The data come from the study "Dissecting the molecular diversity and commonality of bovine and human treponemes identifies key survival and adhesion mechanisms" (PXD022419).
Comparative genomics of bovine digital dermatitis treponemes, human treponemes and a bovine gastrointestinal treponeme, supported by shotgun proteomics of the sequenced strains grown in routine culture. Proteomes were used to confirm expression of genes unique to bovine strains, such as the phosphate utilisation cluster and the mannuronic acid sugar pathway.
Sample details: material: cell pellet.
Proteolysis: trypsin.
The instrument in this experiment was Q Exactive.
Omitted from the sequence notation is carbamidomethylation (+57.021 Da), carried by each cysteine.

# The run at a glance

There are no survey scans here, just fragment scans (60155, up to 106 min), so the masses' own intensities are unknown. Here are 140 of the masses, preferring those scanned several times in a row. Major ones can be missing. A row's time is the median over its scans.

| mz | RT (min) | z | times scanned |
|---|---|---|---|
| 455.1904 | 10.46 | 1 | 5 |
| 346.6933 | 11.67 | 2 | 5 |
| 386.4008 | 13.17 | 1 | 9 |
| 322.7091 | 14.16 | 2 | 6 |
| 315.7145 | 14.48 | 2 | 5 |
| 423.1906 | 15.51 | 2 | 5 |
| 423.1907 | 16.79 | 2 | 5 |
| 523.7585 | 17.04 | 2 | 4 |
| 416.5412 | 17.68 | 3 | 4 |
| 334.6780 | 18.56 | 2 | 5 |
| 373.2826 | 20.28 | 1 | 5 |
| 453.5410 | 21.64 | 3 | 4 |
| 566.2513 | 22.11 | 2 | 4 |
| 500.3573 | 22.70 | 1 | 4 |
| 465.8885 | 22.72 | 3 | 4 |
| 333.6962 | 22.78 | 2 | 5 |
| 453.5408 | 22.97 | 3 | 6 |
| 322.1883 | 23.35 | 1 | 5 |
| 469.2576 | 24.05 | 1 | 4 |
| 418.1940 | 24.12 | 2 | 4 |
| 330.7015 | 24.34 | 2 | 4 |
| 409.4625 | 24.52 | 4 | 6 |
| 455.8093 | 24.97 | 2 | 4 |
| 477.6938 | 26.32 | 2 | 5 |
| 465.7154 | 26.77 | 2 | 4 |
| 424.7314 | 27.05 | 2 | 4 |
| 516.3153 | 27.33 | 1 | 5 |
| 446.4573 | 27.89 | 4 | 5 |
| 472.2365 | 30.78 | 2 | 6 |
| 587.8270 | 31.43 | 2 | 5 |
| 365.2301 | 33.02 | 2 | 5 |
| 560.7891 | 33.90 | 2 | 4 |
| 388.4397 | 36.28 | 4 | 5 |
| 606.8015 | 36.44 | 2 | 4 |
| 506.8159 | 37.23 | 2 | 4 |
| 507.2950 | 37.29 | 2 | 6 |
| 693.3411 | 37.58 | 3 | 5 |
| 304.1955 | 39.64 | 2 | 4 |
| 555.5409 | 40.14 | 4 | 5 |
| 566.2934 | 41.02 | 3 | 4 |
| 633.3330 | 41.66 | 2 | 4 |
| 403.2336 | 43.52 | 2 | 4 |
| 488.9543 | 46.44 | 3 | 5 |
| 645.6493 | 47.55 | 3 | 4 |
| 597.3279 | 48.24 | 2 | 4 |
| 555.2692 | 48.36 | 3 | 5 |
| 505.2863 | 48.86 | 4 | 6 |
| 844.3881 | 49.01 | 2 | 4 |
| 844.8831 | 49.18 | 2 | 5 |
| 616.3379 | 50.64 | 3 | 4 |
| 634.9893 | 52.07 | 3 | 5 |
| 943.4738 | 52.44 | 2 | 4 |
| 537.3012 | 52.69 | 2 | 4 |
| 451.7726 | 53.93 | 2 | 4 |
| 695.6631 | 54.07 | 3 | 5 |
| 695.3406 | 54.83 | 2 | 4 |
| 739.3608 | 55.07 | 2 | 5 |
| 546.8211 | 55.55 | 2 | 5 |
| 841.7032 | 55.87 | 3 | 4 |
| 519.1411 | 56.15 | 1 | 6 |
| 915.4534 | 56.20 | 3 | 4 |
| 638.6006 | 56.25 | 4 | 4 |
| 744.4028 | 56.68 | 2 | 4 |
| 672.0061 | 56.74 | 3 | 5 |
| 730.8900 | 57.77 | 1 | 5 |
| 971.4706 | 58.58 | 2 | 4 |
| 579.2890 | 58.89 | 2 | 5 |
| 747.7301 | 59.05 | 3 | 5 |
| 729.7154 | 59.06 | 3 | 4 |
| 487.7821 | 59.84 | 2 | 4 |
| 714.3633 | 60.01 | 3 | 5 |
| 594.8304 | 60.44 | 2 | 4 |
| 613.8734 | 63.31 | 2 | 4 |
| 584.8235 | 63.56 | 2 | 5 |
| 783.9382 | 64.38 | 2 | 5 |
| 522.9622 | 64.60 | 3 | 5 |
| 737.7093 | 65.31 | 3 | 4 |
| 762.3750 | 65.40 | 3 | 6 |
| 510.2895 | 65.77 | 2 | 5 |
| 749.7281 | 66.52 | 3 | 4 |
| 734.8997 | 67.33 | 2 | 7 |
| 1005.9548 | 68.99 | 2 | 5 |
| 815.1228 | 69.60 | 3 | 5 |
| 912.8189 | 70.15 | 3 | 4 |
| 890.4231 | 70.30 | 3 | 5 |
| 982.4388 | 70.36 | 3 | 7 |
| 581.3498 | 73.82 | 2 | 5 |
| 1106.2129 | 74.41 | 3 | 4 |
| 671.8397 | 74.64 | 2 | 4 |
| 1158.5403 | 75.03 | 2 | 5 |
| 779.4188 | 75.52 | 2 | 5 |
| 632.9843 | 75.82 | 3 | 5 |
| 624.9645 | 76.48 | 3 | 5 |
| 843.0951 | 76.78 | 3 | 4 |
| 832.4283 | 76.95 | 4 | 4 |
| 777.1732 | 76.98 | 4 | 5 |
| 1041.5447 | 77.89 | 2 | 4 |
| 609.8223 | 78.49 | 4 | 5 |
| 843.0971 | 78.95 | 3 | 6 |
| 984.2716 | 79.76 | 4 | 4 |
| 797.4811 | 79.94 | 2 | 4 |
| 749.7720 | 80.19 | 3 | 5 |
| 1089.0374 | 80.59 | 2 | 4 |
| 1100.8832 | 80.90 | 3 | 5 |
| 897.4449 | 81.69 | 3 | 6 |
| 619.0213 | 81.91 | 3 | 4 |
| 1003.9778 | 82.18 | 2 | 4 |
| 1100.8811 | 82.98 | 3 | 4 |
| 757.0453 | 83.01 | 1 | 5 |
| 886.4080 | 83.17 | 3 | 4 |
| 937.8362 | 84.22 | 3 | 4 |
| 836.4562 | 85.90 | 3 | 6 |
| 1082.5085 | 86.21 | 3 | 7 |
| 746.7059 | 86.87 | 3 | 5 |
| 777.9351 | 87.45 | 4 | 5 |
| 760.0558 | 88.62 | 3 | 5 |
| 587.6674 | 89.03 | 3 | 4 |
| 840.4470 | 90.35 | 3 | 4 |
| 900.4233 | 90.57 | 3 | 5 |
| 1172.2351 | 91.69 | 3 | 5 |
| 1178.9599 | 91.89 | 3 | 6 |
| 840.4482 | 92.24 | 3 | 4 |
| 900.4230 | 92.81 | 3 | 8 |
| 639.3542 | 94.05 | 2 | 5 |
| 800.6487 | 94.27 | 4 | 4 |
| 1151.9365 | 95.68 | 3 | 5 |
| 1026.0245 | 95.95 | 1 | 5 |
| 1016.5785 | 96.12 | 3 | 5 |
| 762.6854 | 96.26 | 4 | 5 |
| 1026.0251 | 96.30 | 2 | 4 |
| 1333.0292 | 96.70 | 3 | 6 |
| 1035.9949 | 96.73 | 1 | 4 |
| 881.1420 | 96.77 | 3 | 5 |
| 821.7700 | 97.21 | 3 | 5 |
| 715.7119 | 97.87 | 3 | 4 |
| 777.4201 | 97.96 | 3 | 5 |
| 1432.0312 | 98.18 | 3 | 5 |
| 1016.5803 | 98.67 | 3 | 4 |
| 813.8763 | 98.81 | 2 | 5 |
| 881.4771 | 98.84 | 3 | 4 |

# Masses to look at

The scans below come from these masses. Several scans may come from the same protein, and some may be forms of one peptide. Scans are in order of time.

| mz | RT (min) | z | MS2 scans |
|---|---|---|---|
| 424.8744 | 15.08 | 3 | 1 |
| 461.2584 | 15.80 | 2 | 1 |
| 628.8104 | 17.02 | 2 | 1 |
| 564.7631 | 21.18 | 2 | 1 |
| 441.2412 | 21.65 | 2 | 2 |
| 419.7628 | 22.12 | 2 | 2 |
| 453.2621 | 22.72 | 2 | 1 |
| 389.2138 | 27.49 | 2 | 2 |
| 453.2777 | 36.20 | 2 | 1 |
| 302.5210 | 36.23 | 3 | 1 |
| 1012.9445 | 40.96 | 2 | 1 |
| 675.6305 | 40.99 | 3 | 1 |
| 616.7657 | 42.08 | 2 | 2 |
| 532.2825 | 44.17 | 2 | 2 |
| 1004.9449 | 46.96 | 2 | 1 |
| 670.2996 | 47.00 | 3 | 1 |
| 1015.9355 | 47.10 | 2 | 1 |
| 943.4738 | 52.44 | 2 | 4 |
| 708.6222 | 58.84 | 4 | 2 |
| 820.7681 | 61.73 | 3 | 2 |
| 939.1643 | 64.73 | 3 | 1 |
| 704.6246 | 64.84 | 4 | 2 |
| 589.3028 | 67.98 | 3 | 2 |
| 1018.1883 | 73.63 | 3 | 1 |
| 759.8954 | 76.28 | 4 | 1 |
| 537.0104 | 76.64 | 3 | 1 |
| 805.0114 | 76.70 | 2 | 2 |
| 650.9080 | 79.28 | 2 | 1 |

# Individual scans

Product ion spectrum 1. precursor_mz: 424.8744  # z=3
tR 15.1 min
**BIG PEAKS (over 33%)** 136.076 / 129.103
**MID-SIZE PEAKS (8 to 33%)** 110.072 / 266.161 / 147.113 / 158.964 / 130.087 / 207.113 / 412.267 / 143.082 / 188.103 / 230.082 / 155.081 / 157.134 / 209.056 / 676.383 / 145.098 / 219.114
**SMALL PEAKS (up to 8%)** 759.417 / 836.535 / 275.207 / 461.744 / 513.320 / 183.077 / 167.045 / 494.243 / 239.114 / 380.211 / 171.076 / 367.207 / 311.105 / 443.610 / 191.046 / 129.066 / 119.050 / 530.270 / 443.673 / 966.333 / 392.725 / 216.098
Ion assignments:
| m/z | ion |
|---|---|
| 110.07 | imm. H |
| 129.10 | y1-18 |
| 130.09 | y1-17 |
| 136.08 | imm. Y |
| 147.11 | y1 |
| 188.10 | a2 |
| 216.10 | b2 |
| 239.11 | TH internal |
| 266.16 | HK internal |
| 275.21 | y2 |
| 311.11 | YM(ox) internal |
| 367.21 | THK internal |
| 412.27 | y3 |
| 513.32 | y4 |
| 530.27 | YTHK internal |
| 676.38 | y5 |
| 759.42 | y6-64 |
Best match: NTAYM(ox)YTHKK - 0.99
Protein: Oxidoreductase, short chain dehydrogenase/reductase family protein (FUT82_04375, A0A0B7GW07, Treponema phagedenis)

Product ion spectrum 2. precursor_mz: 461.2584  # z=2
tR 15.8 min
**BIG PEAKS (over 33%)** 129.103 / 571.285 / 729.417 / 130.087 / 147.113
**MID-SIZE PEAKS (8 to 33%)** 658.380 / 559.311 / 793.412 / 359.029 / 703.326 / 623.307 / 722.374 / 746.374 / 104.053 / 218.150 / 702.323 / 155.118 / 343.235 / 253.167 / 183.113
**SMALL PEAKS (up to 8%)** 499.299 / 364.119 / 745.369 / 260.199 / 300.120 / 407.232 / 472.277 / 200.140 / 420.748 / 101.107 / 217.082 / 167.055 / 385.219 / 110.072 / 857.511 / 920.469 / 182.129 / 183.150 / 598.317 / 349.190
Ion assignments:
| m/z | ion |
|---|---|
| 101.11 | a1 |
| 104.05 | imm. M |
| 129.10 | y1-18 |
| 130.09 | y1-17 |
| 147.11 | y1 |
| 182.13 | b2-18 |
| 183.11 | b2-17 |
| 200.14 | b2 |
| 260.20 | y2 |
| 343.24 | y3-64 |
| 364.12 | SEM(ox) internal |
| 407.23 | y3 |
| 472.28 | y4-64 |
| 559.31 | y5-64 |
| 598.32 | b6-64 |
| 623.31 | y5 |
| 658.38 | y6-64 |
| 722.37 | y6 |
| 729.42 | y7-64 |
| 793.41 | y7 |
Best match: KAVSEM(ox)LK - 0.99
Protein: Oxidoreductase, short chain dehydrogenase/reductase family protein (FUT82_04375, A0A0B7GW07, Treponema phagedenis)
Likely also present: IRDADMAK, charge 2, m/z 460.24; its peaks: y2 218.15, y3 349.19, b3 385.22, b5 571.29, b6 702.32

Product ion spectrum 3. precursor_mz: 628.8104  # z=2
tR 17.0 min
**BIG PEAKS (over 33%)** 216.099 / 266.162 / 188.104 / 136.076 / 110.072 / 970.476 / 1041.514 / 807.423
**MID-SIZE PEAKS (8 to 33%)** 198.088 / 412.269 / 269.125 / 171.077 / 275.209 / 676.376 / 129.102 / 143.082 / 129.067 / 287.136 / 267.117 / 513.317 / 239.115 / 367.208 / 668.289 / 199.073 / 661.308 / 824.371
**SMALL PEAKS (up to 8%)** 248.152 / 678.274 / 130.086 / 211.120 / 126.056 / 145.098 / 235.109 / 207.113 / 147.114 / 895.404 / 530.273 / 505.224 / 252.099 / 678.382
Relative to scan 1, this peptide measures about 16.00 Da lighter. Shared peaks include scan 1's b2, y1, y2, y3, y4 and y5.
Ion assignments:
| m/z | ion |
|---|---|
| 110.07 | imm. H |
| 129.10 | y1-18 |
| 130.09 | y1-17 |
| 136.08 | imm. Y |
| 147.11 | y1 |
| 188.10 | a2 |
| 198.09 | b2-18 |
| 199.07 | b2-17 |
| 207.11 | AY-28 internal |
| 211.12 | TH-28 internal |
| 216.10 | b2 |
| 235.11 | AY internal |
| 239.12 | TH internal |
| 266.16 | HK internal |
| 269.13 | b3-18 |
| 275.21 | y2 |
| 287.14 | b3 |
| 367.21 | THK internal |
| 412.27 | y3 |
| 513.32 | y4 |
| 530.27 | YTHK internal |
| 676.38 | y5 |
| 807.42 | y6 |
| 970.48 | y7 |
| 1041.51 | y8 |
Best match: NTAYMYTHKK - 0.99
Protein: Oxidoreductase, short chain dehydrogenase/reductase family protein (FUT82_04375, A0A0B7GW07, Treponema phagedenis)

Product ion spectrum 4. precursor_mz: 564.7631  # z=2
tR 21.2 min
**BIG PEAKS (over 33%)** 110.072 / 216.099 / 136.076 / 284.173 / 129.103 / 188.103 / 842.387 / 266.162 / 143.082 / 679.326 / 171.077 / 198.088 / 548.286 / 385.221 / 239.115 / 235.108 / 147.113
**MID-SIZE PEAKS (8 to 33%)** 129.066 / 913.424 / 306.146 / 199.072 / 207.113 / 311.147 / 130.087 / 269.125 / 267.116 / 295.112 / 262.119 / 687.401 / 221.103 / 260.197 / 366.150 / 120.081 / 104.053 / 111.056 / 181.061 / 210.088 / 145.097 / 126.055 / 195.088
Against scan 3, this peptide measures about 128.09 Da lighter. The peaks in common include scan 3's b2 and y1. Shifted by that mass: that scan's y3 to 284.17 (y2 here), y4 to 385.22 (y3 here), y5 to 548.29 (y4 here), y6 to 679.33 (y5 here), y7 to 842.39 (y6 here).
Ion assignments:
| m/z | ion |
|---|---|
| 104.05 | imm. M |
| 110.07 | imm. H |
| 129.10 | y1-18 |
| 130.09 | y1-17 |
| 136.08 | imm. Y |
| 147.11 | y1 |
| 188.10 | a2 |
| 198.09 | b2-18 |
| 199.07 | b2-17 |
| 207.11 | AY-28 internal |
| 216.10 | b2 |
| 221.10 | TH-18 internal |
| 235.11 | AY internal |
| 239.12 | TH internal |
| 266.16 | y2-18 |
| 267.12 | YM-28 internal |
| 269.13 | b3-18 |
| 284.17 | y2 |
| 295.11 | YM internal |
| 366.15 | AYM internal |
| 385.22 | y3 |
| 548.29 | y4 |
| 679.33 | y5 |
| 842.39 | y6 |
| 913.42 | y7 |
Best match: NTAYMYTHK - 0.99
Protein: Oxidoreductase, short chain dehydrogenase/reductase family protein (FUT82_04375, A0A0B7GW07, Treponema phagedenis)

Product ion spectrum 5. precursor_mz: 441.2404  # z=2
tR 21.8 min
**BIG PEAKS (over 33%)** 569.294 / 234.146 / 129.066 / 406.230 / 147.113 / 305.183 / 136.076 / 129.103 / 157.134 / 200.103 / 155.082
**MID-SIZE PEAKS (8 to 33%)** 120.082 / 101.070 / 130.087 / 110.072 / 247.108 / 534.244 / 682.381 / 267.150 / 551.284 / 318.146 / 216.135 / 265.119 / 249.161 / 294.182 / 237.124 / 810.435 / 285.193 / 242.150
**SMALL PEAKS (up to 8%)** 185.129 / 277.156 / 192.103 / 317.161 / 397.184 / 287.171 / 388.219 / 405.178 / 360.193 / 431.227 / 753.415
Ion assignments:
| m/z | ion |
|---|---|
| 101.07 | a2 |
| 129.07 | b2 |
| 129.10 | y1-18 |
| 130.09 | y1-17 |
| 136.08 | imm. Y |
| 147.11 | y1 |
| 157.13 | AI-28 internal |
| 185.13 | AI internal |
| 200.10 | b3 |
| 216.14 | y2-18 |
| 234.15 | y2 |
| 237.12 | YT-28 internal |
| 242.15 | GAI internal |
| 247.11 | YT-18 internal |
| 249.16 | IY-28 internal |
| 265.12 | YT internal |
| 277.16 | IY internal |
| 287.17 | y3-18 |
| 305.18 | y3 |
| 388.22 | y4-18 |
| 406.23 | y4 |
| 551.28 | y5-18 |
| 569.29 | y5 |
| 682.38 | y6 |
| 753.42 | y7 |
| 810.44 | y8 |
Best match: AGAIYTASK - 0.99
Protein: Oxidoreductase, short chain dehydrogenase/reductase family protein (FUT82_04375, A0A0B7GW07, Treponema phagedenis)

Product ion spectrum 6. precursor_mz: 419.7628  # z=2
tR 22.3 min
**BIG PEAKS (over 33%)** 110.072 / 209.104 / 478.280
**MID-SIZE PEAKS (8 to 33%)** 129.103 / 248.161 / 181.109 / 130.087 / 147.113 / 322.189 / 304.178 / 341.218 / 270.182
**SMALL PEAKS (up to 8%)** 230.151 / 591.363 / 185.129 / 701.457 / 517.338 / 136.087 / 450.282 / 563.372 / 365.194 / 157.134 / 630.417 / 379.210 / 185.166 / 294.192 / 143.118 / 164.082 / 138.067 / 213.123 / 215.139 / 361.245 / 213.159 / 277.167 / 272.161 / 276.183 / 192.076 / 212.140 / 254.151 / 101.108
Ion assignments:
| m/z | ion |
|---|---|
| 101.11 | imm. K |
| 110.07 | imm. H |
| 129.10 | y1-18 |
| 130.09 | y1-17 |
| 147.11 | y1 |
| 157.13 | AI-28 internal |
| 181.11 | a2 |
| 185.13 | AI internal |
| 185.17 | IV-28 internal |
| 209.10 | b2 |
| 213.16 | IV internal |
| 215.14 | IT internal |
| 230.15 | y2-18 |
| 248.16 | y2 |
| 254.15 | GIT-18 internal |
| 270.18 | IVG internal |
| 272.16 | GIT internal |
| 294.19 | a3 |
| 304.18 | b3-18 |
| 322.19 | b3 |
| 341.22 | AIVG internal |
| 361.25 | y3 |
| 450.28 | a5 |
| 478.28 | b5 |
| 517.34 | y5 |
| 563.37 | a6 |
| 591.36 | b6 |
| 630.42 | y6 |
| 701.46 | y7 |
Best match: HAIVGITK - 0.99
Protein: Oxidoreductase, short chain dehydrogenase/reductase family protein (FUT82_04375, A0A0B7GW07, Treponema phagedenis)

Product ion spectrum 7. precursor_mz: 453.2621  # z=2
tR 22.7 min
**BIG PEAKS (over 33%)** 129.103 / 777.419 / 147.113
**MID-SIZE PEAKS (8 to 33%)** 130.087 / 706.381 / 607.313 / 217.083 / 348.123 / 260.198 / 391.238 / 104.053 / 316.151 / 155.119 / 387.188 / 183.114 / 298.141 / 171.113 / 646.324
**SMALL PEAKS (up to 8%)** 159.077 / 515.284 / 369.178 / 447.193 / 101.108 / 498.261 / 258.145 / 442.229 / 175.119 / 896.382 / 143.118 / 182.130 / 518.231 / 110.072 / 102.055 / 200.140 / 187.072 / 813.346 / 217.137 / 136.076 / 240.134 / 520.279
Relative to scan 2, this peptide measures about 15.99 Da lighter. Recurring here: scan 2's b2, y1 and y2. Shifted by that mass: scan 2's y3 to 391.24, y5 to 607.31, y6 to 706.38, y7 to 777.42.
Ion assignments:
| m/z | ion |
|---|---|
| 101.11 | a1 |
| 102.06 | imm. E |
| 104.05 | imm. M |
| 129.10 | y1-18 |
| 130.09 | y1-17 |
| 143.12 | AV-28 internal |
| 147.11 | y1 |
| 171.11 | AV internal |
| 182.13 | b2-18 |
| 183.11 | b2-17 |
| 200.14 | b2 |
| 217.08 | SE internal |
| 258.15 | b5(2+) |
| 260.20 | y2 |
| 298.14 | VSE-18 internal |
| 316.15 | VSE internal |
| 348.12 | SEM internal |
| 387.19 | AVSE internal |
| 391.24 | y3 |
| 447.19 | VSEM internal |
| 498.26 | b5-17 |
| 515.28 | b5 |
| 520.28 | y4 |
| 607.31 | y5 |
| 646.32 | b6 |
| 706.38 | y6 |
| 777.42 | y7 |
Best match: KAVSEMLK - 0.99
Protein: Oxidoreductase, short chain dehydrogenase/reductase family protein (FUT82_04375, A0A0B7GW07, Treponema phagedenis)

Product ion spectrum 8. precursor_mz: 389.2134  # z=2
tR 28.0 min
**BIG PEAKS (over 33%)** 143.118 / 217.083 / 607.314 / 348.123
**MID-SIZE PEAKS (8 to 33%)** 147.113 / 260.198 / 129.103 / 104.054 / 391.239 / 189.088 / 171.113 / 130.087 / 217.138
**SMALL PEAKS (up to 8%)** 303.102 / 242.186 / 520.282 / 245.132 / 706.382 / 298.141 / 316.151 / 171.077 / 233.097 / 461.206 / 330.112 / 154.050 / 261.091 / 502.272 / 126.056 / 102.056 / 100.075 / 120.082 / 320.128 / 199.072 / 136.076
Relative to scan 7, the neutral mass is about 128.10 Da lighter. The peaks in common include that scan's y1, y2, y3, y4, y5 and y6.
Ion assignments:
| m/z | ion |
|---|---|
| 102.06 | imm. E |
| 104.05 | imm. M |
| 129.10 | y1-18 |
| 130.09 | y1-17 |
| 143.12 | a2 |
| 147.11 | y1 |
| 171.11 | b2 |
| 189.09 | SE-28 internal |
| 199.07 | SE-18 internal |
| 217.08 | SE internal |
| 217.14 | ML-28 internal |
| 233.10 | EM-28 internal |
| 242.19 | y2-18 |
| 245.13 | ML internal |
| 260.20 | y2 |
| 261.09 | EM internal |
| 298.14 | VSE-18 internal |
| 316.15 | VSE internal |
| 330.11 | SEM-18 internal |
| 348.12 | SEM internal |
| 391.24 | y3 |
| 461.21 | SEML internal |
| 502.27 | y4-18 |
| 520.28 | y4 |
| 607.31 | y5 |
| 706.38 | y6 |
Best match: AVSEMLK - 0.98
Protein: Oxidoreductase, short chain dehydrogenase/reductase family protein (FUT82_04375, A0A0B7GW07, Treponema phagedenis)

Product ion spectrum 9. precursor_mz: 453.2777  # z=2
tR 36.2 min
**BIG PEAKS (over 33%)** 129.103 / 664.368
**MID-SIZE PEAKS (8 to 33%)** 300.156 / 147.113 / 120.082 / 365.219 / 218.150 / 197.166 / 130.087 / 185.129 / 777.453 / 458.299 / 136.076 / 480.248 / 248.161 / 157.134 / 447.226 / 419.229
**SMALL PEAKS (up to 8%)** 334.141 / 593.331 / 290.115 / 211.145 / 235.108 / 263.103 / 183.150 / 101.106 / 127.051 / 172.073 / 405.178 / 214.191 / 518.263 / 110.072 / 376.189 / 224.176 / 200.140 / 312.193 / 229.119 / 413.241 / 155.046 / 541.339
Ion assignments:
| m/z | ion |
|---|---|
| 101.11 | a1 |
| 120.08 | imm. F |
| 129.10 | y1-18 |
| 130.09 | y1-17 |
| 147.11 | y1 |
| 200.14 | y2-18 |
| 214.19 | a2 |
| 218.15 | y2 |
| 224.18 | b2-18 |
| 300.16 | ALD internal |
| 334.14 | DFA internal |
| 365.22 | y3 |
| 376.19 | LDF internal |
| 413.24 | IALD internal |
| 447.23 | ALDF internal |
| 480.25 | y4 |
| 541.34 | b5 |
| 593.33 | y5 |
| 664.37 | y6 |
| 777.45 | y7 |
Best match: KIALDFAK - 0.99
Protein: Oxidoreductase, short chain dehydrogenase/reductase family protein (FUT82_04375, A0A0B7GW07, Treponema phagedenis)

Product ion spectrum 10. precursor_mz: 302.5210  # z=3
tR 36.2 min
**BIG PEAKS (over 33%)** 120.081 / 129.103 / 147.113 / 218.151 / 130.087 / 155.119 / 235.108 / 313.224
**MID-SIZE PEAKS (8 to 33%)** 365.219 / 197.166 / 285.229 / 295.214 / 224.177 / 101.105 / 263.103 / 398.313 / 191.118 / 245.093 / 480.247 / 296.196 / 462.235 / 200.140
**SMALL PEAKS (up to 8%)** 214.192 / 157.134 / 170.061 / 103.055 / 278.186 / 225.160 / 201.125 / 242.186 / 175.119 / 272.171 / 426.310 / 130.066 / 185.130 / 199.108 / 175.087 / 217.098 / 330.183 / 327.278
Same neutral mass as scan 9, in a different charge state and at about the same time. The peaks in common include that scan's y1, y2, y3 and y4.
Ion assignments:
| m/z | ion |
|---|---|
| 120.08 | imm. F |
| 129.10 | y1-18 |
| 130.09 | y1-17 |
| 147.11 | y1 |
| 157.13 | IA-28 internal |
| 185.13 | IA internal |
| 200.14 | y2-18 |
| 201.13 | y2-17 |
| 214.19 | a2 |
| 218.15 | y2 |
| 224.18 | b2-18 |
| 225.16 | b2-17 |
| 235.11 | DF-28 internal |
| 242.19 | b2 |
| 263.10 | DF internal |
| 285.23 | a3 |
| 295.21 | b3-18 |
| 296.20 | b3-17 |
| 313.22 | b3 |
| 365.22 | y3 |
| 398.31 | a4 |
| 426.31 | b4 |
| 462.24 | y4-18 |
| 480.25 | y4 |
Best match: KIALDFAK - 0.99
Protein: Oxidoreductase, short chain dehydrogenase/reductase family protein (FUT82_04375, A0A0B7GW07, Treponema phagedenis)

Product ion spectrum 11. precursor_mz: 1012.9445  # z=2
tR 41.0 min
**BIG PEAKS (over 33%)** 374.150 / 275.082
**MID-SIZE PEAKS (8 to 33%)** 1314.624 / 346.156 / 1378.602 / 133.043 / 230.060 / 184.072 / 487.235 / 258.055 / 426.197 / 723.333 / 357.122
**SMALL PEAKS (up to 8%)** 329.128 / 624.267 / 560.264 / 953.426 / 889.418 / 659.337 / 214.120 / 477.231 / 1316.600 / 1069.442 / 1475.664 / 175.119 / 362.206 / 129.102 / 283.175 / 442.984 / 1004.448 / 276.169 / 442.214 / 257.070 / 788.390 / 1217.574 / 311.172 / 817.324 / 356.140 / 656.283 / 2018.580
Ion assignments:
| m/z | ion |
|---|---|
| 129.10 | y1-18 |
| 133.04 | a1 |
| 214.12 | NV internal |
| 257.07 | b2-18 |
| 258.06 | b2-17 |
| 275.08 | b2 |
| 311.17 | PGGV internal |
| 346.16 | a3 |
| 356.14 | b3-18 |
| 357.12 | b3-17 |
| 362.21 | y3 |
| 374.15 | b3 |
| 426.20 | PGGVD internal |
| 477.23 | y4 |
| 487.24 | b4 |
| 624.27 | y5 |
| 659.34 | y6-64 |
| 723.33 | y6 |
| 953.43 | y8 |
| 1004.45 | y9-64 |
| 1217.57 | y12-64 |
| 1314.62 | y13-64 |
Best match: CNVICPGGVDTEVM(ox)DSQK - 0.99
Protein: Oxidoreductase, short chain dehydrogenase/reductase family protein (FUT82_04375, A0A0B7GW07, Treponema phagedenis)

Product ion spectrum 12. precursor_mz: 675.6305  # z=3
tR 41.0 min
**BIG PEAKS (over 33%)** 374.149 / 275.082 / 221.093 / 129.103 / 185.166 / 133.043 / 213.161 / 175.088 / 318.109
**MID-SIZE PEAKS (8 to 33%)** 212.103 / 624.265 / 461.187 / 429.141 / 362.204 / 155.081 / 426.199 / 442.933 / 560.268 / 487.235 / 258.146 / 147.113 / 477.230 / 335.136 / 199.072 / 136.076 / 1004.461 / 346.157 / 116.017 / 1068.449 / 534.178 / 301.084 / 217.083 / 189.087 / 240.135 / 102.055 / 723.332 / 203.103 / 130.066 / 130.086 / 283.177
The same neutral mass as scan 11, at another charge and at about the same time. Recurring here: scan 11's b2, b3, b4, y3, y4, y5 and y6.
Ion assignments:
| m/z | ion |
|---|---|
| 102.06 | imm. E |
| 129.10 | y1-18 |
| 130.09 | y1-17 |
| 133.04 | a1 |
| 147.11 | y1 |
| 212.10 | PGG internal |
| 258.15 | y2-17 |
| 275.08 | b2 |
| 346.16 | a3 |
| 362.20 | y3 |
| 374.15 | b3 |
| 426.20 | PGGVD internal |
| 477.23 | y4 |
| 487.24 | b4 |
| 560.27 | y5-64 |
| 624.27 | y5 |
| 723.33 | y6 |
| 1068.45 | y9 |
Best match: CNVICPGGVDTEVM(ox)DSQK - 0.99
Protein: Oxidoreductase, short chain dehydrogenase/reductase family protein (FUT82_04375, A0A0B7GW07, Treponema phagedenis)

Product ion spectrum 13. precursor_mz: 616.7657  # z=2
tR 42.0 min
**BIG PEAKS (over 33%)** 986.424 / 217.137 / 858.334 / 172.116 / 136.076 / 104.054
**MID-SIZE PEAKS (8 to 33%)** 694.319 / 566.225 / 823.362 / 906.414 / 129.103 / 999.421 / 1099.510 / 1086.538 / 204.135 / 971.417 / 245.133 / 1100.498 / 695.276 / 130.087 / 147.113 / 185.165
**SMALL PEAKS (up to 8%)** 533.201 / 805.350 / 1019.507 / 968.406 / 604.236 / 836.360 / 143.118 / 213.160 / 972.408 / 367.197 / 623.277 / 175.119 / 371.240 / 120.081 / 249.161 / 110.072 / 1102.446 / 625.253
Ion assignments: no ion series assigned
Best match: no reliable match

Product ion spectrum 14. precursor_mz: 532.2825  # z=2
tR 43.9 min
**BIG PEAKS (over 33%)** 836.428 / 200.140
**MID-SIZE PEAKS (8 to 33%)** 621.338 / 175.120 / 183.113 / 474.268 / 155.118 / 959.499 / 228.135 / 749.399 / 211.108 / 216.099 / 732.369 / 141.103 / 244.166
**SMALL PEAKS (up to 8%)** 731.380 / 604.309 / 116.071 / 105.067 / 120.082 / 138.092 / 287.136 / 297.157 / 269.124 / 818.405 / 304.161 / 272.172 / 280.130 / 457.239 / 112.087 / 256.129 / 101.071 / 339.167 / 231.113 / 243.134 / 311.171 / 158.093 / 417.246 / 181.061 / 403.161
Ion assignments:
| m/z | ion |
|---|---|
| 101.07 | imm. Q |
| 112.09 | imm. R-17 |
| 120.08 | imm. F |
| 158.09 | y1-17 |
| 175.12 | y1 |
| 200.14 | a2 |
| 211.11 | b2-17 |
| 216.10 | SQ internal |
| 228.14 | b2 |
| 243.13 | LE internal |
| 287.14 | y2-17 |
| 297.16 | b3-18 |
| 304.16 | y2 |
| 311.17 | y5(2+) |
| 417.25 | y3 |
| 457.24 | y4-17 |
| 474.27 | y4 |
| 604.31 | y5-17 |
| 621.34 | y5 |
| 731.38 | y6-18 |
| 732.37 | y6-17 |
| 749.40 | y6 |
| 836.43 | y7 |
Best match: NLSQFGLER - 0.99
Protein: Oxidoreductase, short chain dehydrogenase/reductase family protein (FUT82_04375, A0A0B7GW07, Treponema phagedenis)

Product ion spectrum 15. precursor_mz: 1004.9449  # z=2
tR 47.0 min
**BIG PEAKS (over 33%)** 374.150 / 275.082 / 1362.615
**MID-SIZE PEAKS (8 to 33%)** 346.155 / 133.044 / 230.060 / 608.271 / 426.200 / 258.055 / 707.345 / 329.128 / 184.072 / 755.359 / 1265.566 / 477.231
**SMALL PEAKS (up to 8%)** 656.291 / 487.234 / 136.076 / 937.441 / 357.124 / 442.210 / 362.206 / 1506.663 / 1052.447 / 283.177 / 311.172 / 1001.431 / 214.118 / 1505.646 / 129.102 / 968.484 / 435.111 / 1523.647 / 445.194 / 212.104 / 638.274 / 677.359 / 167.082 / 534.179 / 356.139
Relative to scan 12, this peptide measures about 15.99 Da lighter. Shared peaks include that scan's b2, b3, b4, y3 and y4. Moved by the same mass: that scan's y5 to 608.27, y6 to 707.35, y9 to 1052.45.
Ion assignments:
| m/z | ion |
|---|---|
| 129.10 | y1-18 |
| 133.04 | a1 |
| 212.10 | PGG internal |
| 214.12 | NV internal |
| 258.06 | b2-17 |
| 275.08 | b2 |
| 311.17 | PGGV internal |
| 346.16 | a3 |
| 356.14 | b3-18 |
| 357.12 | b3-17 |
| 362.21 | y3 |
| 374.15 | b3 |
| 426.20 | PGGVD internal |
| 445.19 | VDTE internal |
| 477.23 | y4 |
| 487.23 | b4 |
| 608.27 | y5 |
| 707.35 | y6 |
| 937.44 | y8 |
| 1052.45 | y9 |
| 1265.57 | y12 |
| 1362.62 | y13 |
| 1505.65 | y14-17 |
Best match: CNVICPGGVDTEVMDSQK - 0.99
Protein: Oxidoreductase, short chain dehydrogenase/reductase family protein (FUT82_04375, A0A0B7GW07, Treponema phagedenis)

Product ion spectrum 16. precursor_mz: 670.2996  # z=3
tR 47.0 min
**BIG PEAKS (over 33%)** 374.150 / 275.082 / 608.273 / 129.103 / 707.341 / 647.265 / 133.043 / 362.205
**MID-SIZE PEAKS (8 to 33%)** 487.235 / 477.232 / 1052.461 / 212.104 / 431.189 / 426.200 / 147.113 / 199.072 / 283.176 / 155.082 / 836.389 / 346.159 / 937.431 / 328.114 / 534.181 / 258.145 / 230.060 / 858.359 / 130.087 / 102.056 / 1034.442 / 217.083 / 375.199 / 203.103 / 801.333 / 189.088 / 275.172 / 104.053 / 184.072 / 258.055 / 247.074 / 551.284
Same neutral mass as scan 15, at another charge and at about the same time. Recurring here: scan 15's b3, b4, y3, y4, y5, y6, y8 and y9.
Ion assignments:
| m/z | ion |
|---|---|
| 102.06 | imm. E |
| 104.05 | imm. M |
| 129.10 | y1-18 |
| 130.09 | y1-17 |
| 133.04 | a1 |
| 147.11 | y1 |
| 155.08 | PG internal |
| 189.09 | DT-28 internal |
| 199.07 | DT-18 internal |
| 212.10 | PGG internal |
| 217.08 | DT internal |
| 247.07 | MD internal |
| 258.06 | b2-17 |
| 258.15 | y2-17 |
| 275.08 | b2 |
| 275.17 | y2 |
| 346.16 | a3 |
| 362.21 | y3 |
| 374.15 | b3 |
| 426.20 | PGGVD internal |
| 477.23 | y4 |
| 487.24 | b4 |
| 608.27 | y5 |
| 647.27 | b5 |
| 707.34 | y6 |
| 801.33 | b7 |
| 836.39 | y7 |
| 858.36 | b8 |
| 937.43 | y8 |
| 1034.44 | y9-18 |
| 1052.46 | y9 |
Best match: CNVICPGGVDTEVMDSQK - 0.99
Protein: Oxidoreductase, short chain dehydrogenase/reductase family protein (FUT82_04375, A0A0B7GW07, Treponema phagedenis)

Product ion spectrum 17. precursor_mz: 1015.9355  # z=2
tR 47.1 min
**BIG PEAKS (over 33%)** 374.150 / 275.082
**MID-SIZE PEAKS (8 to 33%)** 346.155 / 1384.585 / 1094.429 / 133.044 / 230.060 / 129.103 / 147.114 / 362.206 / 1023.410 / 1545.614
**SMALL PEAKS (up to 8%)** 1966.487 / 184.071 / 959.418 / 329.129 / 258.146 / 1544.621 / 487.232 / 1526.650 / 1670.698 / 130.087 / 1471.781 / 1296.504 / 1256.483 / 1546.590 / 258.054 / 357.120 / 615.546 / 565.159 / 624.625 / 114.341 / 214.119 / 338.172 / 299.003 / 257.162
Ion assignments:
| m/z | ion |
|---|---|
| 129.10 | y1-18 |
| 130.09 | y1-17 |
| 133.04 | a1 |
| 147.11 | y1 |
| 214.12 | NV internal |
| 257.16 | y2-18 |
| 258.05 | b2-17 |
| 258.15 | y2-17 |
| 275.08 | b2 |
| 346.16 | a3 |
| 357.12 | b3-17 |
| 362.21 | y3 |
| 374.15 | b3 |
| 487.23 | b4 |
| 959.42 | y8 |
| 1384.59 | y13 |
| 1526.65 | y14-18 |
| 1544.62 | y14 |
| 1545.61 | y14 M+1 |
Best match: CNVICPGGVDTEVMDSQK and a sodium ion in place of a proton (+21.982 Da), position not fixed by the fragments - 0.40
Protein: Oxidoreductase, short chain dehydrogenase/reductase family protein (FUT82_04375, A0A0B7GW07, Treponema phagedenis), if the peptide is right

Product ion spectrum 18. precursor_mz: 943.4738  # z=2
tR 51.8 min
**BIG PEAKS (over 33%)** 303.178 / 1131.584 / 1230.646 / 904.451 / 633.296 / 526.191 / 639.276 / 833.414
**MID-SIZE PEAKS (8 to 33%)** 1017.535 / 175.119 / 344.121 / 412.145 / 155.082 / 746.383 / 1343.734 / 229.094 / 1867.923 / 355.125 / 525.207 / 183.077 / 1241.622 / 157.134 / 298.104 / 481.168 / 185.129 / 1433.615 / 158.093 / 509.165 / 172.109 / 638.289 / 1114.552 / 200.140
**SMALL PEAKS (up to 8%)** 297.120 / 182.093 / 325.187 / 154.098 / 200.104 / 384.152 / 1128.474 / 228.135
Ion assignments:
| m/z | ion |
|---|---|
| 157.13 | IA-28 internal |
| 158.09 | y1-17 |
| 172.11 | a2 |
| 175.12 | y1 |
| 182.09 | b2-18 |
| 183.08 | b2-17 |
| 185.13 | IA internal |
| 200.10 | b2 |
| 200.14 | NI-28 internal |
| 228.14 | NI internal |
| 229.09 | GGN internal |
| 297.12 | b3-18 |
| 298.10 | b3-17 |
| 303.18 | y3 |
| 344.12 | DGGN internal |
| 355.13 | b4-17 |
| 412.15 | b5-17 |
| 525.21 | b6-18 |
| 526.19 | b6-17 |
| 633.30 | y7 |
| 638.29 | b7-18 |
| 639.28 | b7-17 |
| 746.38 | y8 |
| 833.41 | y9 |
| 904.45 | y10 |
| 1017.54 | y11 |
| 1114.55 | y12-17 |
| 1131.58 | y12 |
| 1230.65 | y13 |
| 1343.73 | y14 |
Best match: QADGGNIVNIASIGGTN(deam)GAR - 0.98
Protein: Oxidoreductase, short chain dehydrogenase/reductase family protein (FUT82_04375, A0A0B7GW07, Treponema phagedenis)

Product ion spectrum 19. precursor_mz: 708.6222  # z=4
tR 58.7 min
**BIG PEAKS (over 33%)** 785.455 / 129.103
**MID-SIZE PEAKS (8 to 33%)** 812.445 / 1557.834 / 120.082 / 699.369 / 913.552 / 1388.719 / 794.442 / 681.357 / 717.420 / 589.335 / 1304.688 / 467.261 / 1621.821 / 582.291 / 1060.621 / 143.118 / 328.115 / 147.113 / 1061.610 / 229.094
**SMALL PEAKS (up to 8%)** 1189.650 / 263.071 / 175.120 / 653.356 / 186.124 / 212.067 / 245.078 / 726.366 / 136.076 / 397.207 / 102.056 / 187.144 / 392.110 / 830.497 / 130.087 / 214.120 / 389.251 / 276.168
Ion assignments:
| m/z | ion |
|---|---|
| 102.06 | a1 |
| 120.08 | imm. F |
| 175.12 | y1 |
| 186.12 | y3-18(2+) |
| 214.12 | VN internal |
| 229.09 | NN internal |
| 245.08 | DE internal |
| 263.07 | M(ox)D internal |
| 276.17 | y2 |
| 389.25 | y3 |
| 397.21 | PVAE internal |
| 467.26 | b5-18 |
| 582.29 | b6-18 |
| 589.34 | y5 |
| 681.36 | b7-18 |
| 699.37 | b7 |
| 726.37 | y12(2+) |
| 785.46 | y7 |
| 794.44 | b8-18 |
| 812.45 | b8 |
| 913.55 | y8 |
| 1060.62 | y9 |
| 1189.65 | y10 |
| 1304.69 | y11 |
| 1557.83 | y14-64 |
| 1621.82 | y14 |
Best match: EGGKIDVLVNNAGIM(ox)DEFKPVAEITR - 0.99
Protein: Oxidoreductase, short chain dehydrogenase/reductase family protein (FUT82_04375, A0A0B7GW07, Treponema phagedenis)

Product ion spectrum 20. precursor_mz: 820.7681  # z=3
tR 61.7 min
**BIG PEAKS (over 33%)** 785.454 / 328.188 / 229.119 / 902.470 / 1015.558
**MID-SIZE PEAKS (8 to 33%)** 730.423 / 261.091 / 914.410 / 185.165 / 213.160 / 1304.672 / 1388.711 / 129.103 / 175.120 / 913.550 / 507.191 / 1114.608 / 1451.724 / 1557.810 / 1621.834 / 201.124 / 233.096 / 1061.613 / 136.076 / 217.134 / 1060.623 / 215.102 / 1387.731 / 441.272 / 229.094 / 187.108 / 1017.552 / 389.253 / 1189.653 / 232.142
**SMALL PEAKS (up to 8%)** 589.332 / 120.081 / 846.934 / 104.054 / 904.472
Compared with scan 19, the neutral mass is about 371.18 Da lighter. The peaks in common include scan 19's y1, y3, y5, y7, y8, y9, y10 and y14. Moved by the same mass: that scan's b7 to 328.19 (b3 here), b8 to 441.27 (b4 here).
Ion assignments:
| m/z | ion |
|---|---|
| 104.05 | imm. M |
| 120.08 | imm. F |
| 175.12 | y1 |
| 185.17 | VL-28 internal |
| 187.11 | DV-28 internal |
| 201.12 | a2 |
| 213.16 | VL internal |
| 215.10 | DV internal |
| 229.09 | NN internal |
| 229.12 | b2 |
| 328.19 | b3 |
| 389.25 | y3 |
| 441.27 | b4 |
| 589.33 | y5 |
| 785.45 | y7 |
| 846.93 | y15(2+) |
| 913.55 | y8 |
| 1060.62 | y9 |
| 1189.65 | y10 |
| 1387.73 | y12-64 |
| 1451.72 | y12 |
| 1621.83 | y14 |
Best match: IDVLVNNAGIM(ox)DEFKPVAEITR - 0.99
Protein: Oxidoreductase, short chain dehydrogenase/reductase family protein (FUT82_04375, A0A0B7GW07, Treponema phagedenis)

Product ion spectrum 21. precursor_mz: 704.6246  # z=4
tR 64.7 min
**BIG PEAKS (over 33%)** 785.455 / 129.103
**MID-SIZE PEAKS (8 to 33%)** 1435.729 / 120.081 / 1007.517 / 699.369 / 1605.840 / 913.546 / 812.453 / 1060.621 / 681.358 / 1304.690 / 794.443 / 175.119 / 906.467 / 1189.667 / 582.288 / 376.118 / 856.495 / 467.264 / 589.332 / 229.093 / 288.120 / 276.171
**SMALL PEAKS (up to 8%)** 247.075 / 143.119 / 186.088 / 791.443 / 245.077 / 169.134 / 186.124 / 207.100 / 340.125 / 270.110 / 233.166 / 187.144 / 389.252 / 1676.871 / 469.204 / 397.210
Against scan 19, this peptide measures about 15.99 Da lighter. The peaks in common include that scan's y2, y3, y5, y7, y8, y9, y10 and y11. Shifted by that mass: that scan's y14 to 1605.84.
Ion assignments:
| m/z | ion |
|---|---|
| 120.08 | imm. F |
| 175.12 | y1 |
| 186.09 | NA internal |
| 186.12 | y3-18(2+) |
| 229.09 | NN internal |
| 245.08 | DE internal |
| 247.08 | MD internal |
| 276.17 | y2 |
| 376.12 | MDE internal |
| 389.25 | y3 |
| 397.21 | PVAE internal |
| 467.26 | b5-18 |
| 582.29 | b6-18 |
| 589.33 | y5 |
| 681.36 | b7-18 |
| 699.37 | b7 |
| 785.46 | y7 |
| 794.44 | b8-18 |
| 812.45 | b8 |
| 913.55 | y8 |
| 1060.62 | y9 |
| 1189.67 | y10 |
| 1304.69 | y11 |
| 1435.73 | y12 |
| 1605.84 | y14 |
| 1676.87 | y15 |
Best match: EGGKIDVLVNNAGIMDEFKPVAEITR - 0.99
Protein: Oxidoreductase, short chain dehydrogenase/reductase family protein (FUT82_04375, A0A0B7GW07, Treponema phagedenis)
Likely also present: ADTLTDEINFLR, charge 2, m/z 704.36; its peaks: b3 288.12, y6 791.44, y7 906.47, y8 1007.52

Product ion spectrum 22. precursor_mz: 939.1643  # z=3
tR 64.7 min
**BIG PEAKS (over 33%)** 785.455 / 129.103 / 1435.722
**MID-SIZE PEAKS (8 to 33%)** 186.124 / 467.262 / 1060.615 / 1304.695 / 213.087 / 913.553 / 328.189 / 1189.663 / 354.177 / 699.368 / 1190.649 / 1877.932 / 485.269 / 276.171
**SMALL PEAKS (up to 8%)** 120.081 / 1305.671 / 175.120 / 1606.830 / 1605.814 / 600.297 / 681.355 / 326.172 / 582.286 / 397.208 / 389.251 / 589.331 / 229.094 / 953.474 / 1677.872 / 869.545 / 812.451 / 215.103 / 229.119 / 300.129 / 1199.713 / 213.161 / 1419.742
Same neutral mass as scan 21, at another charge and at about the same time. Shared peaks include scan 21's y5, y7, y8, y9, y10, y11, y12 and y14.
Ion assignments:
| m/z | ion |
|---|---|
| 120.08 | imm. F |
| 175.12 | y1 |
| 186.12 | y3-18(2+) |
| 213.16 | VL internal |
| 215.10 | DV internal |
| 229.09 | NN internal |
| 229.12 | ID internal |
| 276.17 | y2 |
| 300.13 | NNA internal |
| 328.19 | IDV internal |
| 354.18 | b4-18 |
| 389.25 | y3 |
| 397.21 | PVAE internal |
| 467.26 | b5-18 |
| 485.27 | b5 |
| 582.29 | b6-18 |
| 589.33 | y5 |
| 600.30 | b6 |
| 681.36 | b7-18 |
| 699.37 | b7 |
| 785.46 | y7 |
| 812.45 | b8 |
| 913.55 | y8 |
| 1060.62 | y9 |
| 1189.66 | y10 |
| 1304.70 | y11 |
| 1435.72 | y12 |
| 1605.81 | y14 |
| 1606.83 | y14 M+1 |
Best match: EGGKIDVLVNNAGIMDEFKPVAEITR - 0.99
Protein: Oxidoreductase, short chain dehydrogenase/reductase family protein (FUT82_04375, A0A0B7GW07, Treponema phagedenis)

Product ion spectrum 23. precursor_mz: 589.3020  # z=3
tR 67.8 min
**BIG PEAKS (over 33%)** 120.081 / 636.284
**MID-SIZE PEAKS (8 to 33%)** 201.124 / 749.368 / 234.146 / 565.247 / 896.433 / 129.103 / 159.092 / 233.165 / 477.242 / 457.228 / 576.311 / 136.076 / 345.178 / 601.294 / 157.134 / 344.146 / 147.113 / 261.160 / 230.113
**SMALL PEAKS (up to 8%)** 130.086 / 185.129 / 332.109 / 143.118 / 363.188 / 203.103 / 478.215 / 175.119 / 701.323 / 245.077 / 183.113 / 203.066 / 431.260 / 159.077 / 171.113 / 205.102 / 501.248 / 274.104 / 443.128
Ion assignments:
| m/z | ion |
|---|---|
| 120.08 | imm. F |
| 129.10 | y1-18 |
| 130.09 | y1-17 |
| 147.11 | y1 |
| 157.13 | AL-28 internal |
| 159.08 | SA internal |
| 185.13 | AL internal |
| 201.12 | a2 |
| 203.07 | SD internal |
| 230.11 | SAA internal |
| 233.17 | LF-28 internal |
| 234.15 | y2 |
| 245.08 | ED internal |
| 261.16 | LF internal |
| 274.10 | ASD internal |
| 332.11 | SDE internal |
| 344.15 | b3 |
| 345.18 | y3-18 |
| 363.19 | y3 |
| 457.23 | b4 |
| 478.22 | y4 |
| 565.25 | y5 |
| 636.28 | y6 |
| 749.37 | y7 |
| 896.43 | y8 |
Best match: VEDISAAALFLASDESK - 0.99
Protein: Oxidoreductase, short chain dehydrogenase/reductase family protein (FUT82_04375, A0A0B7GW07, Treponema phagedenis)

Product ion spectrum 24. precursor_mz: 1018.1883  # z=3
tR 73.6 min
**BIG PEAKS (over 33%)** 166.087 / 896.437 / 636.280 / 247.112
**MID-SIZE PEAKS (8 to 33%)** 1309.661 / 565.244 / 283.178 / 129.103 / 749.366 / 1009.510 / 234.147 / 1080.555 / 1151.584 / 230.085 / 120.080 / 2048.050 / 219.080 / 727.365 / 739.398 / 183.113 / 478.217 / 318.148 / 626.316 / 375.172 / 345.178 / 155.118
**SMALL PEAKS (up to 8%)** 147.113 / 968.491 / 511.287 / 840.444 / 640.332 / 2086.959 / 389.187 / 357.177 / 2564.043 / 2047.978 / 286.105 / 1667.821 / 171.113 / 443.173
Against scan 23, the neutral mass is about 1286.66 Da heavier. The peaks in common include that scan's y1, y2, y4, y5, y6, y7 and y8.
Ion assignments:
| m/z | ion |
|---|---|
| 120.08 | imm. F |
| 129.10 | y1-18 |
| 147.11 | y1 |
| 171.11 | GL internal |
| 183.11 | b2-64 |
| 219.08 | M(ox)A internal |
| 234.15 | y2 |
| 247.11 | b2 |
| 283.18 | PGK internal |
| 318.15 | b3 |
| 345.18 | y3-18 |
| 357.18 | AGLD internal |
| 375.17 | b4 |
| 389.19 | M(ox)AGL internal |
| 478.22 | y4 |
| 511.29 | PGKVE internal |
| 565.24 | y5 |
| 626.32 | b7-64 |
| 636.28 | y6 |
| 727.37 | b8-64 |
| 749.37 | y7 |
| 840.44 | b9-64 |
| 896.44 | y8 |
| 1009.51 | y9 |
| 1080.56 | y10 |
| 1151.58 | y11 |
| 1309.66 | y13 |
| 2048.05 | y20 |
Best match: VM(ox)AGLDSTITPGKVEDISAAALFLASDESK - 0.99
Protein: Oxidoreductase, short chain dehydrogenase/reductase family protein (FUT82_04375, A0A0B7GW07, Treponema phagedenis)

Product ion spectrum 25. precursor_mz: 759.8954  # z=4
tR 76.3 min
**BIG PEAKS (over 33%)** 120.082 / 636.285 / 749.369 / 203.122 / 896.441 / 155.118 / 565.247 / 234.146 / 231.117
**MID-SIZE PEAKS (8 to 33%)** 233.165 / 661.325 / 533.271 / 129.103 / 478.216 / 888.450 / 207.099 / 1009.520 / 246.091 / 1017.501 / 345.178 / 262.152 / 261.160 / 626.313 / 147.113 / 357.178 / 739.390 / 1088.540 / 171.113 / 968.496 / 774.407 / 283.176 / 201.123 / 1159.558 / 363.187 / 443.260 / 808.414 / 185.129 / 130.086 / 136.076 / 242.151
Relative to scan 24, the neutral mass is about 15.99 Da lighter. The peaks in common include that scan's y1, y2, y4, y5, y6, y7, y8 and y9. Moved by the same mass: scan 24's b2 to 231.12.
Ion assignments:
| m/z | ion |
|---|---|
| 120.08 | imm. F |
| 129.10 | y1-18 |
| 130.09 | y1-17 |
| 147.11 | y1 |
| 171.11 | GL internal |
| 185.13 | AL internal |
| 201.12 | IS internal |
| 203.12 | a2 |
| 231.12 | b2 |
| 233.17 | LF-28 internal |
| 234.15 | y2 |
| 242.15 | AGL internal |
| 261.16 | LF internal |
| 283.18 | PGK internal |
| 345.18 | y3-18 |
| 357.18 | AGLD internal |
| 363.19 | y3 |
| 478.22 | y4 |
| 565.25 | y5 |
| 626.31 | PGKVED internal |
| 636.29 | y6 |
| 749.37 | y7 |
| 888.45 | b9 |
| 896.44 | y8 |
| 1009.52 | y9 |
Best match: VMAGLDSTITPGKVEDISAAALFLASDESK - 0.90
Protein: Oxidoreductase, short chain dehydrogenase/reductase family protein (FUT82_04375, A0A0B7GW07, Treponema phagedenis)

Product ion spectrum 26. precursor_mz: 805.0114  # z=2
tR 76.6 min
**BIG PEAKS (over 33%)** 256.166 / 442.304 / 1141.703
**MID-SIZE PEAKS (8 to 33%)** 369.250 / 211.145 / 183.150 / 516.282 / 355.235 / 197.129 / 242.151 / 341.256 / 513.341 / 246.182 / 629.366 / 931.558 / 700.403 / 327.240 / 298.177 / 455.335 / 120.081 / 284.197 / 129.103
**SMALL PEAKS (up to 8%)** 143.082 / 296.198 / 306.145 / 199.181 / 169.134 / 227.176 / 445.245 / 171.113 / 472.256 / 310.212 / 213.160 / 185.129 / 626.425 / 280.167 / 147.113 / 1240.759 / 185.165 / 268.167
Ion assignments:
| m/z | ion |
|---|---|
| 120.08 | imm. F |
| 129.10 | y1-18 |
| 143.08 | b2 |
| 147.11 | y1 |
| 169.13 | VP-28 internal |
| 183.15 | PI-28 internal |
| 185.13 | AI internal |
| 185.17 | IV-28 internal |
| 197.13 | VP internal |
| 199.18 | II-28 internal |
| 211.15 | PI internal |
| 213.16 | IV internal |
| 227.18 | II internal |
| 246.18 | y2 |
| 256.17 | b3 |
| 268.17 | APV internal |
| 280.17 | PIS-18 internal |
| 296.20 | PVV internal |
| 298.18 | PIS internal |
| 306.15 | SFA internal |
| 310.21 | IVP internal |
| 327.24 | y3-18 |
| 341.26 | a4 |
| 369.25 | b4 |
| 442.30 | y4 |
| 445.25 | PISF internal |
| 513.34 | y5 |
| 516.28 | PISFA internal |
| 626.43 | y6 |
| 629.37 | PISFAL internal |
| 931.56 | y9 |
| 1141.70 | y11 |
| 1240.76 | y12 |
Best match: AAIIVPISFALAPVVK - 0.99
Protein: Biotin transporter (FUT82_14150, A0A7H8VS49, Treponema phagedenis)

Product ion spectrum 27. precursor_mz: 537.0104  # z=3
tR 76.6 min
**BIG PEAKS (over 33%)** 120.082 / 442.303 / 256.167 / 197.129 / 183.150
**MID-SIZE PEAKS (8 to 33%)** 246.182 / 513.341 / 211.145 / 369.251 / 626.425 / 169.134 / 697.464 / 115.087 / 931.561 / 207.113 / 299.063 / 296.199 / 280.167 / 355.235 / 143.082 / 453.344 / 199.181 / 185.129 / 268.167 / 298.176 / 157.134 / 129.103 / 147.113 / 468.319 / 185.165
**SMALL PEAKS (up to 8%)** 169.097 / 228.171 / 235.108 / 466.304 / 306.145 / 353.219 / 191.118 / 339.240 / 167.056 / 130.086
The same neutral mass as scan 26, in a different charge state and at about the same time. The peaks in common include scan 26's b3, b4, y1, y2, y4, y5, y6 and y9.
Ion assignments:
| m/z | ion |
|---|---|
| 115.09 | a2 |
| 120.08 | imm. F |
| 129.10 | y1-18 |
| 130.09 | y1-17 |
| 143.08 | b2 |
| 147.11 | y1 |
| 157.13 | AI-28 internal |
| 169.10 | AP internal |
| 169.13 | VP-28 internal |
| 183.15 | PI-28 internal |
| 185.13 | AI internal |
| 197.13 | VP internal |
| 207.11 | SF-28 internal |
| 211.15 | PI internal |
| 228.17 | a3 |
| 235.11 | SF internal |
| 246.18 | y2 |
| 256.17 | b3 |
| 268.17 | APV internal |
| 280.17 | PIS-18 internal |
| 296.20 | PVV internal |
| 298.18 | PIS internal |
| 306.15 | SFA internal |
| 353.22 | ALAP internal |
| 369.25 | b4 |
| 442.30 | y4 |
| 468.32 | b5 |
| 513.34 | y5 |
| 626.43 | y6 |
| 697.46 | y7 |
| 931.56 | y9 |
Best match: AAIIVPISFALAPVVK - 0.99
Protein: Biotin transporter (FUT82_14150, A0A7H8VS49, Treponema phagedenis)

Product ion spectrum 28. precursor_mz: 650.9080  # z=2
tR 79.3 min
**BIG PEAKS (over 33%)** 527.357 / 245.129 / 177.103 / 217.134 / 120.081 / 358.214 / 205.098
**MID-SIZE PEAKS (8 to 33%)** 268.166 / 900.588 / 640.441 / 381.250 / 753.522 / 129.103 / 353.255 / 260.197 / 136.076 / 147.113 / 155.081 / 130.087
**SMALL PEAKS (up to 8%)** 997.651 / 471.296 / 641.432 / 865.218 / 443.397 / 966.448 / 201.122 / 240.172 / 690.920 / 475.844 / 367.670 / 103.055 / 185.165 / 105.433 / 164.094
Ion assignments:
| m/z | ion |
|---|---|
| 120.08 | imm. F |
| 129.10 | y1-18 |
| 130.09 | y1-17 |
| 147.11 | y1 |
| 155.08 | PG internal |
| 177.10 | a2 |
| 205.10 | b2 |
| 217.13 | PF-28 internal |
| 245.13 | PF internal |
| 260.20 | y2 |
| 268.17 | IPG internal |
| 358.21 | PFI internal |
| 381.25 | IIPG internal |
| 471.30 | PFII internal |
| 527.36 | y5 |
| 640.44 | y6 |
| 753.52 | y7 |
| 900.59 | y8 |
| 997.65 | y9 |
Best match: GFVPFIIPGLIK - 0.99
Protein: Biotin transporter (FUT82_14150, A0A7H8VS49, Treponema phagedenis)

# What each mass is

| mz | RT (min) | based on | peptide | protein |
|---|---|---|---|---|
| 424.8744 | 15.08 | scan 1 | NTAYM(ox)YTHKK | Oxidoreductase, short chain dehydrogenase/reductase family protein (A0A0B7GW07) |
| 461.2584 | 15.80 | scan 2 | KAVSEM(ox)LK | Oxidoreductase, short chain dehydrogenase/reductase family protein (A0A0B7GW07) |
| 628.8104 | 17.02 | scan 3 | NTAYMYTHKK | Oxidoreductase, short chain dehydrogenase/reductase family protein (A0A0B7GW07) |
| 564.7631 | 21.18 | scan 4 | NTAYMYTHK | Oxidoreductase, short chain dehydrogenase/reductase family protein (A0A0B7GW07) |
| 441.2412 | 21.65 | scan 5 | AGAIYTASK | Oxidoreductase, short chain dehydrogenase/reductase family protein (A0A0B7GW07) |
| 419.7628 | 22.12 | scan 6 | HAIVGITK | Oxidoreductase, short chain dehydrogenase/reductase family protein (A0A0B7GW07) |
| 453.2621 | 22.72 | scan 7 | KAVSEMLK | Oxidoreductase, short chain dehydrogenase/reductase family protein (A0A0B7GW07) |
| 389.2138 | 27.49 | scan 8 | AVSEMLK | Oxidoreductase, short chain dehydrogenase/reductase family protein (A0A0B7GW07) |
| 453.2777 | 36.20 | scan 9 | KIALDFAK | Oxidoreductase, short chain dehydrogenase/reductase family protein (A0A0B7GW07) |
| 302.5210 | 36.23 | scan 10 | KIALDFAK | Oxidoreductase, short chain dehydrogenase/reductase family protein (A0A0B7GW07) |
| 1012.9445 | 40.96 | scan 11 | CNVICPGGVDTEVM(ox)DSQK | Oxidoreductase, short chain dehydrogenase/reductase family protein (A0A0B7GW07) |
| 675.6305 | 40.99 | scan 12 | CNVICPGGVDTEVM(ox)DSQK | Oxidoreductase, short chain dehydrogenase/reductase family protein (A0A0B7GW07) |
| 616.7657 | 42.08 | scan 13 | no label | - |
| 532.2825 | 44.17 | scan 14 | NLSQFGLER | Oxidoreductase, short chain dehydrogenase/reductase family protein (A0A0B7GW07) |
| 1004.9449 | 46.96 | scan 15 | CNVICPGGVDTEVMDSQK | Oxidoreductase, short chain dehydrogenase/reductase family protein (A0A0B7GW07) |
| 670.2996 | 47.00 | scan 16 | CNVICPGGVDTEVMDSQK | Oxidoreductase, short chain dehydrogenase/reductase family protein (A0A0B7GW07) |
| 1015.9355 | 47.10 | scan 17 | CNVICPGGVDTEVMDSQK and a sodium ion in place of a proton (+21.982 Da), position not fixed by the fragments (only a guess) | Oxidoreductase, short chain dehydrogenase/reductase family protein (A0A0B7GW07), if the peptide is right |
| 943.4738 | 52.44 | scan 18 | QADGGNIVNIASIGGTN(deam)GAR | Oxidoreductase, short chain dehydrogenase/reductase family protein (A0A0B7GW07) |
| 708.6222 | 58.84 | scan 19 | EGGKIDVLVNNAGIM(ox)DEFKPVAEITR | Oxidoreductase, short chain dehydrogenase/reductase family protein (A0A0B7GW07) |
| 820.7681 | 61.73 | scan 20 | IDVLVNNAGIM(ox)DEFKPVAEITR | Oxidoreductase, short chain dehydrogenase/reductase family protein (A0A0B7GW07) |
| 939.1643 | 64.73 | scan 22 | EGGKIDVLVNNAGIMDEFKPVAEITR | Oxidoreductase, short chain dehydrogenase/reductase family protein (A0A0B7GW07) |
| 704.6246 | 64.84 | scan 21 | EGGKIDVLVNNAGIMDEFKPVAEITR | Oxidoreductase, short chain dehydrogenase/reductase family protein (A0A0B7GW07) |
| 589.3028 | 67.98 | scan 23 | VEDISAAALFLASDESK | Oxidoreductase, short chain dehydrogenase/reductase family protein (A0A0B7GW07) |
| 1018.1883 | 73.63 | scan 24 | VM(ox)AGLDSTITPGKVEDISAAALFLASDESK | Oxidoreductase, short chain dehydrogenase/reductase family protein (A0A0B7GW07) |
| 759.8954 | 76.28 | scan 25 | VMAGLDSTITPGKVEDISAAALFLASDESK | Oxidoreductase, short chain dehydrogenase/reductase family protein (A0A0B7GW07) |
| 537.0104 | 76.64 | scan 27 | AAIIVPISFALAPVVK | Biotin transporter (A0A7H8VS49) |
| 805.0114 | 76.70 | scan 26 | AAIIVPISFALAPVVK | Biotin transporter (A0A7H8VS49) |
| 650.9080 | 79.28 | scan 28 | GFVPFIIPGLIK | Biotin transporter (A0A7H8VS49) |

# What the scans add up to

- Scans 1, 2, 3, 4, 5, 6, 7, 8, 9, 10, 11, 12, 14, 15, 16, 18, 19, 20, 21, 22, 23, 24 and 25: 14 peptides of Oxidoreductase, short chain dehydrogenase/reductase family protein (FUT82_04375, A0A0B7GW07, Treponema phagedenis). These scans cover residues 20-27, 79-104, 124-178 and 181-237 of its 253 residues. Scan 17 may belong here too.
- Scans 26, 27 and 28: 2 peptides of Biotin transporter (FUT82_14150, A0A7H8VS49, Treponema phagedenis). These scans cover residues 152-179 of its 183 residues.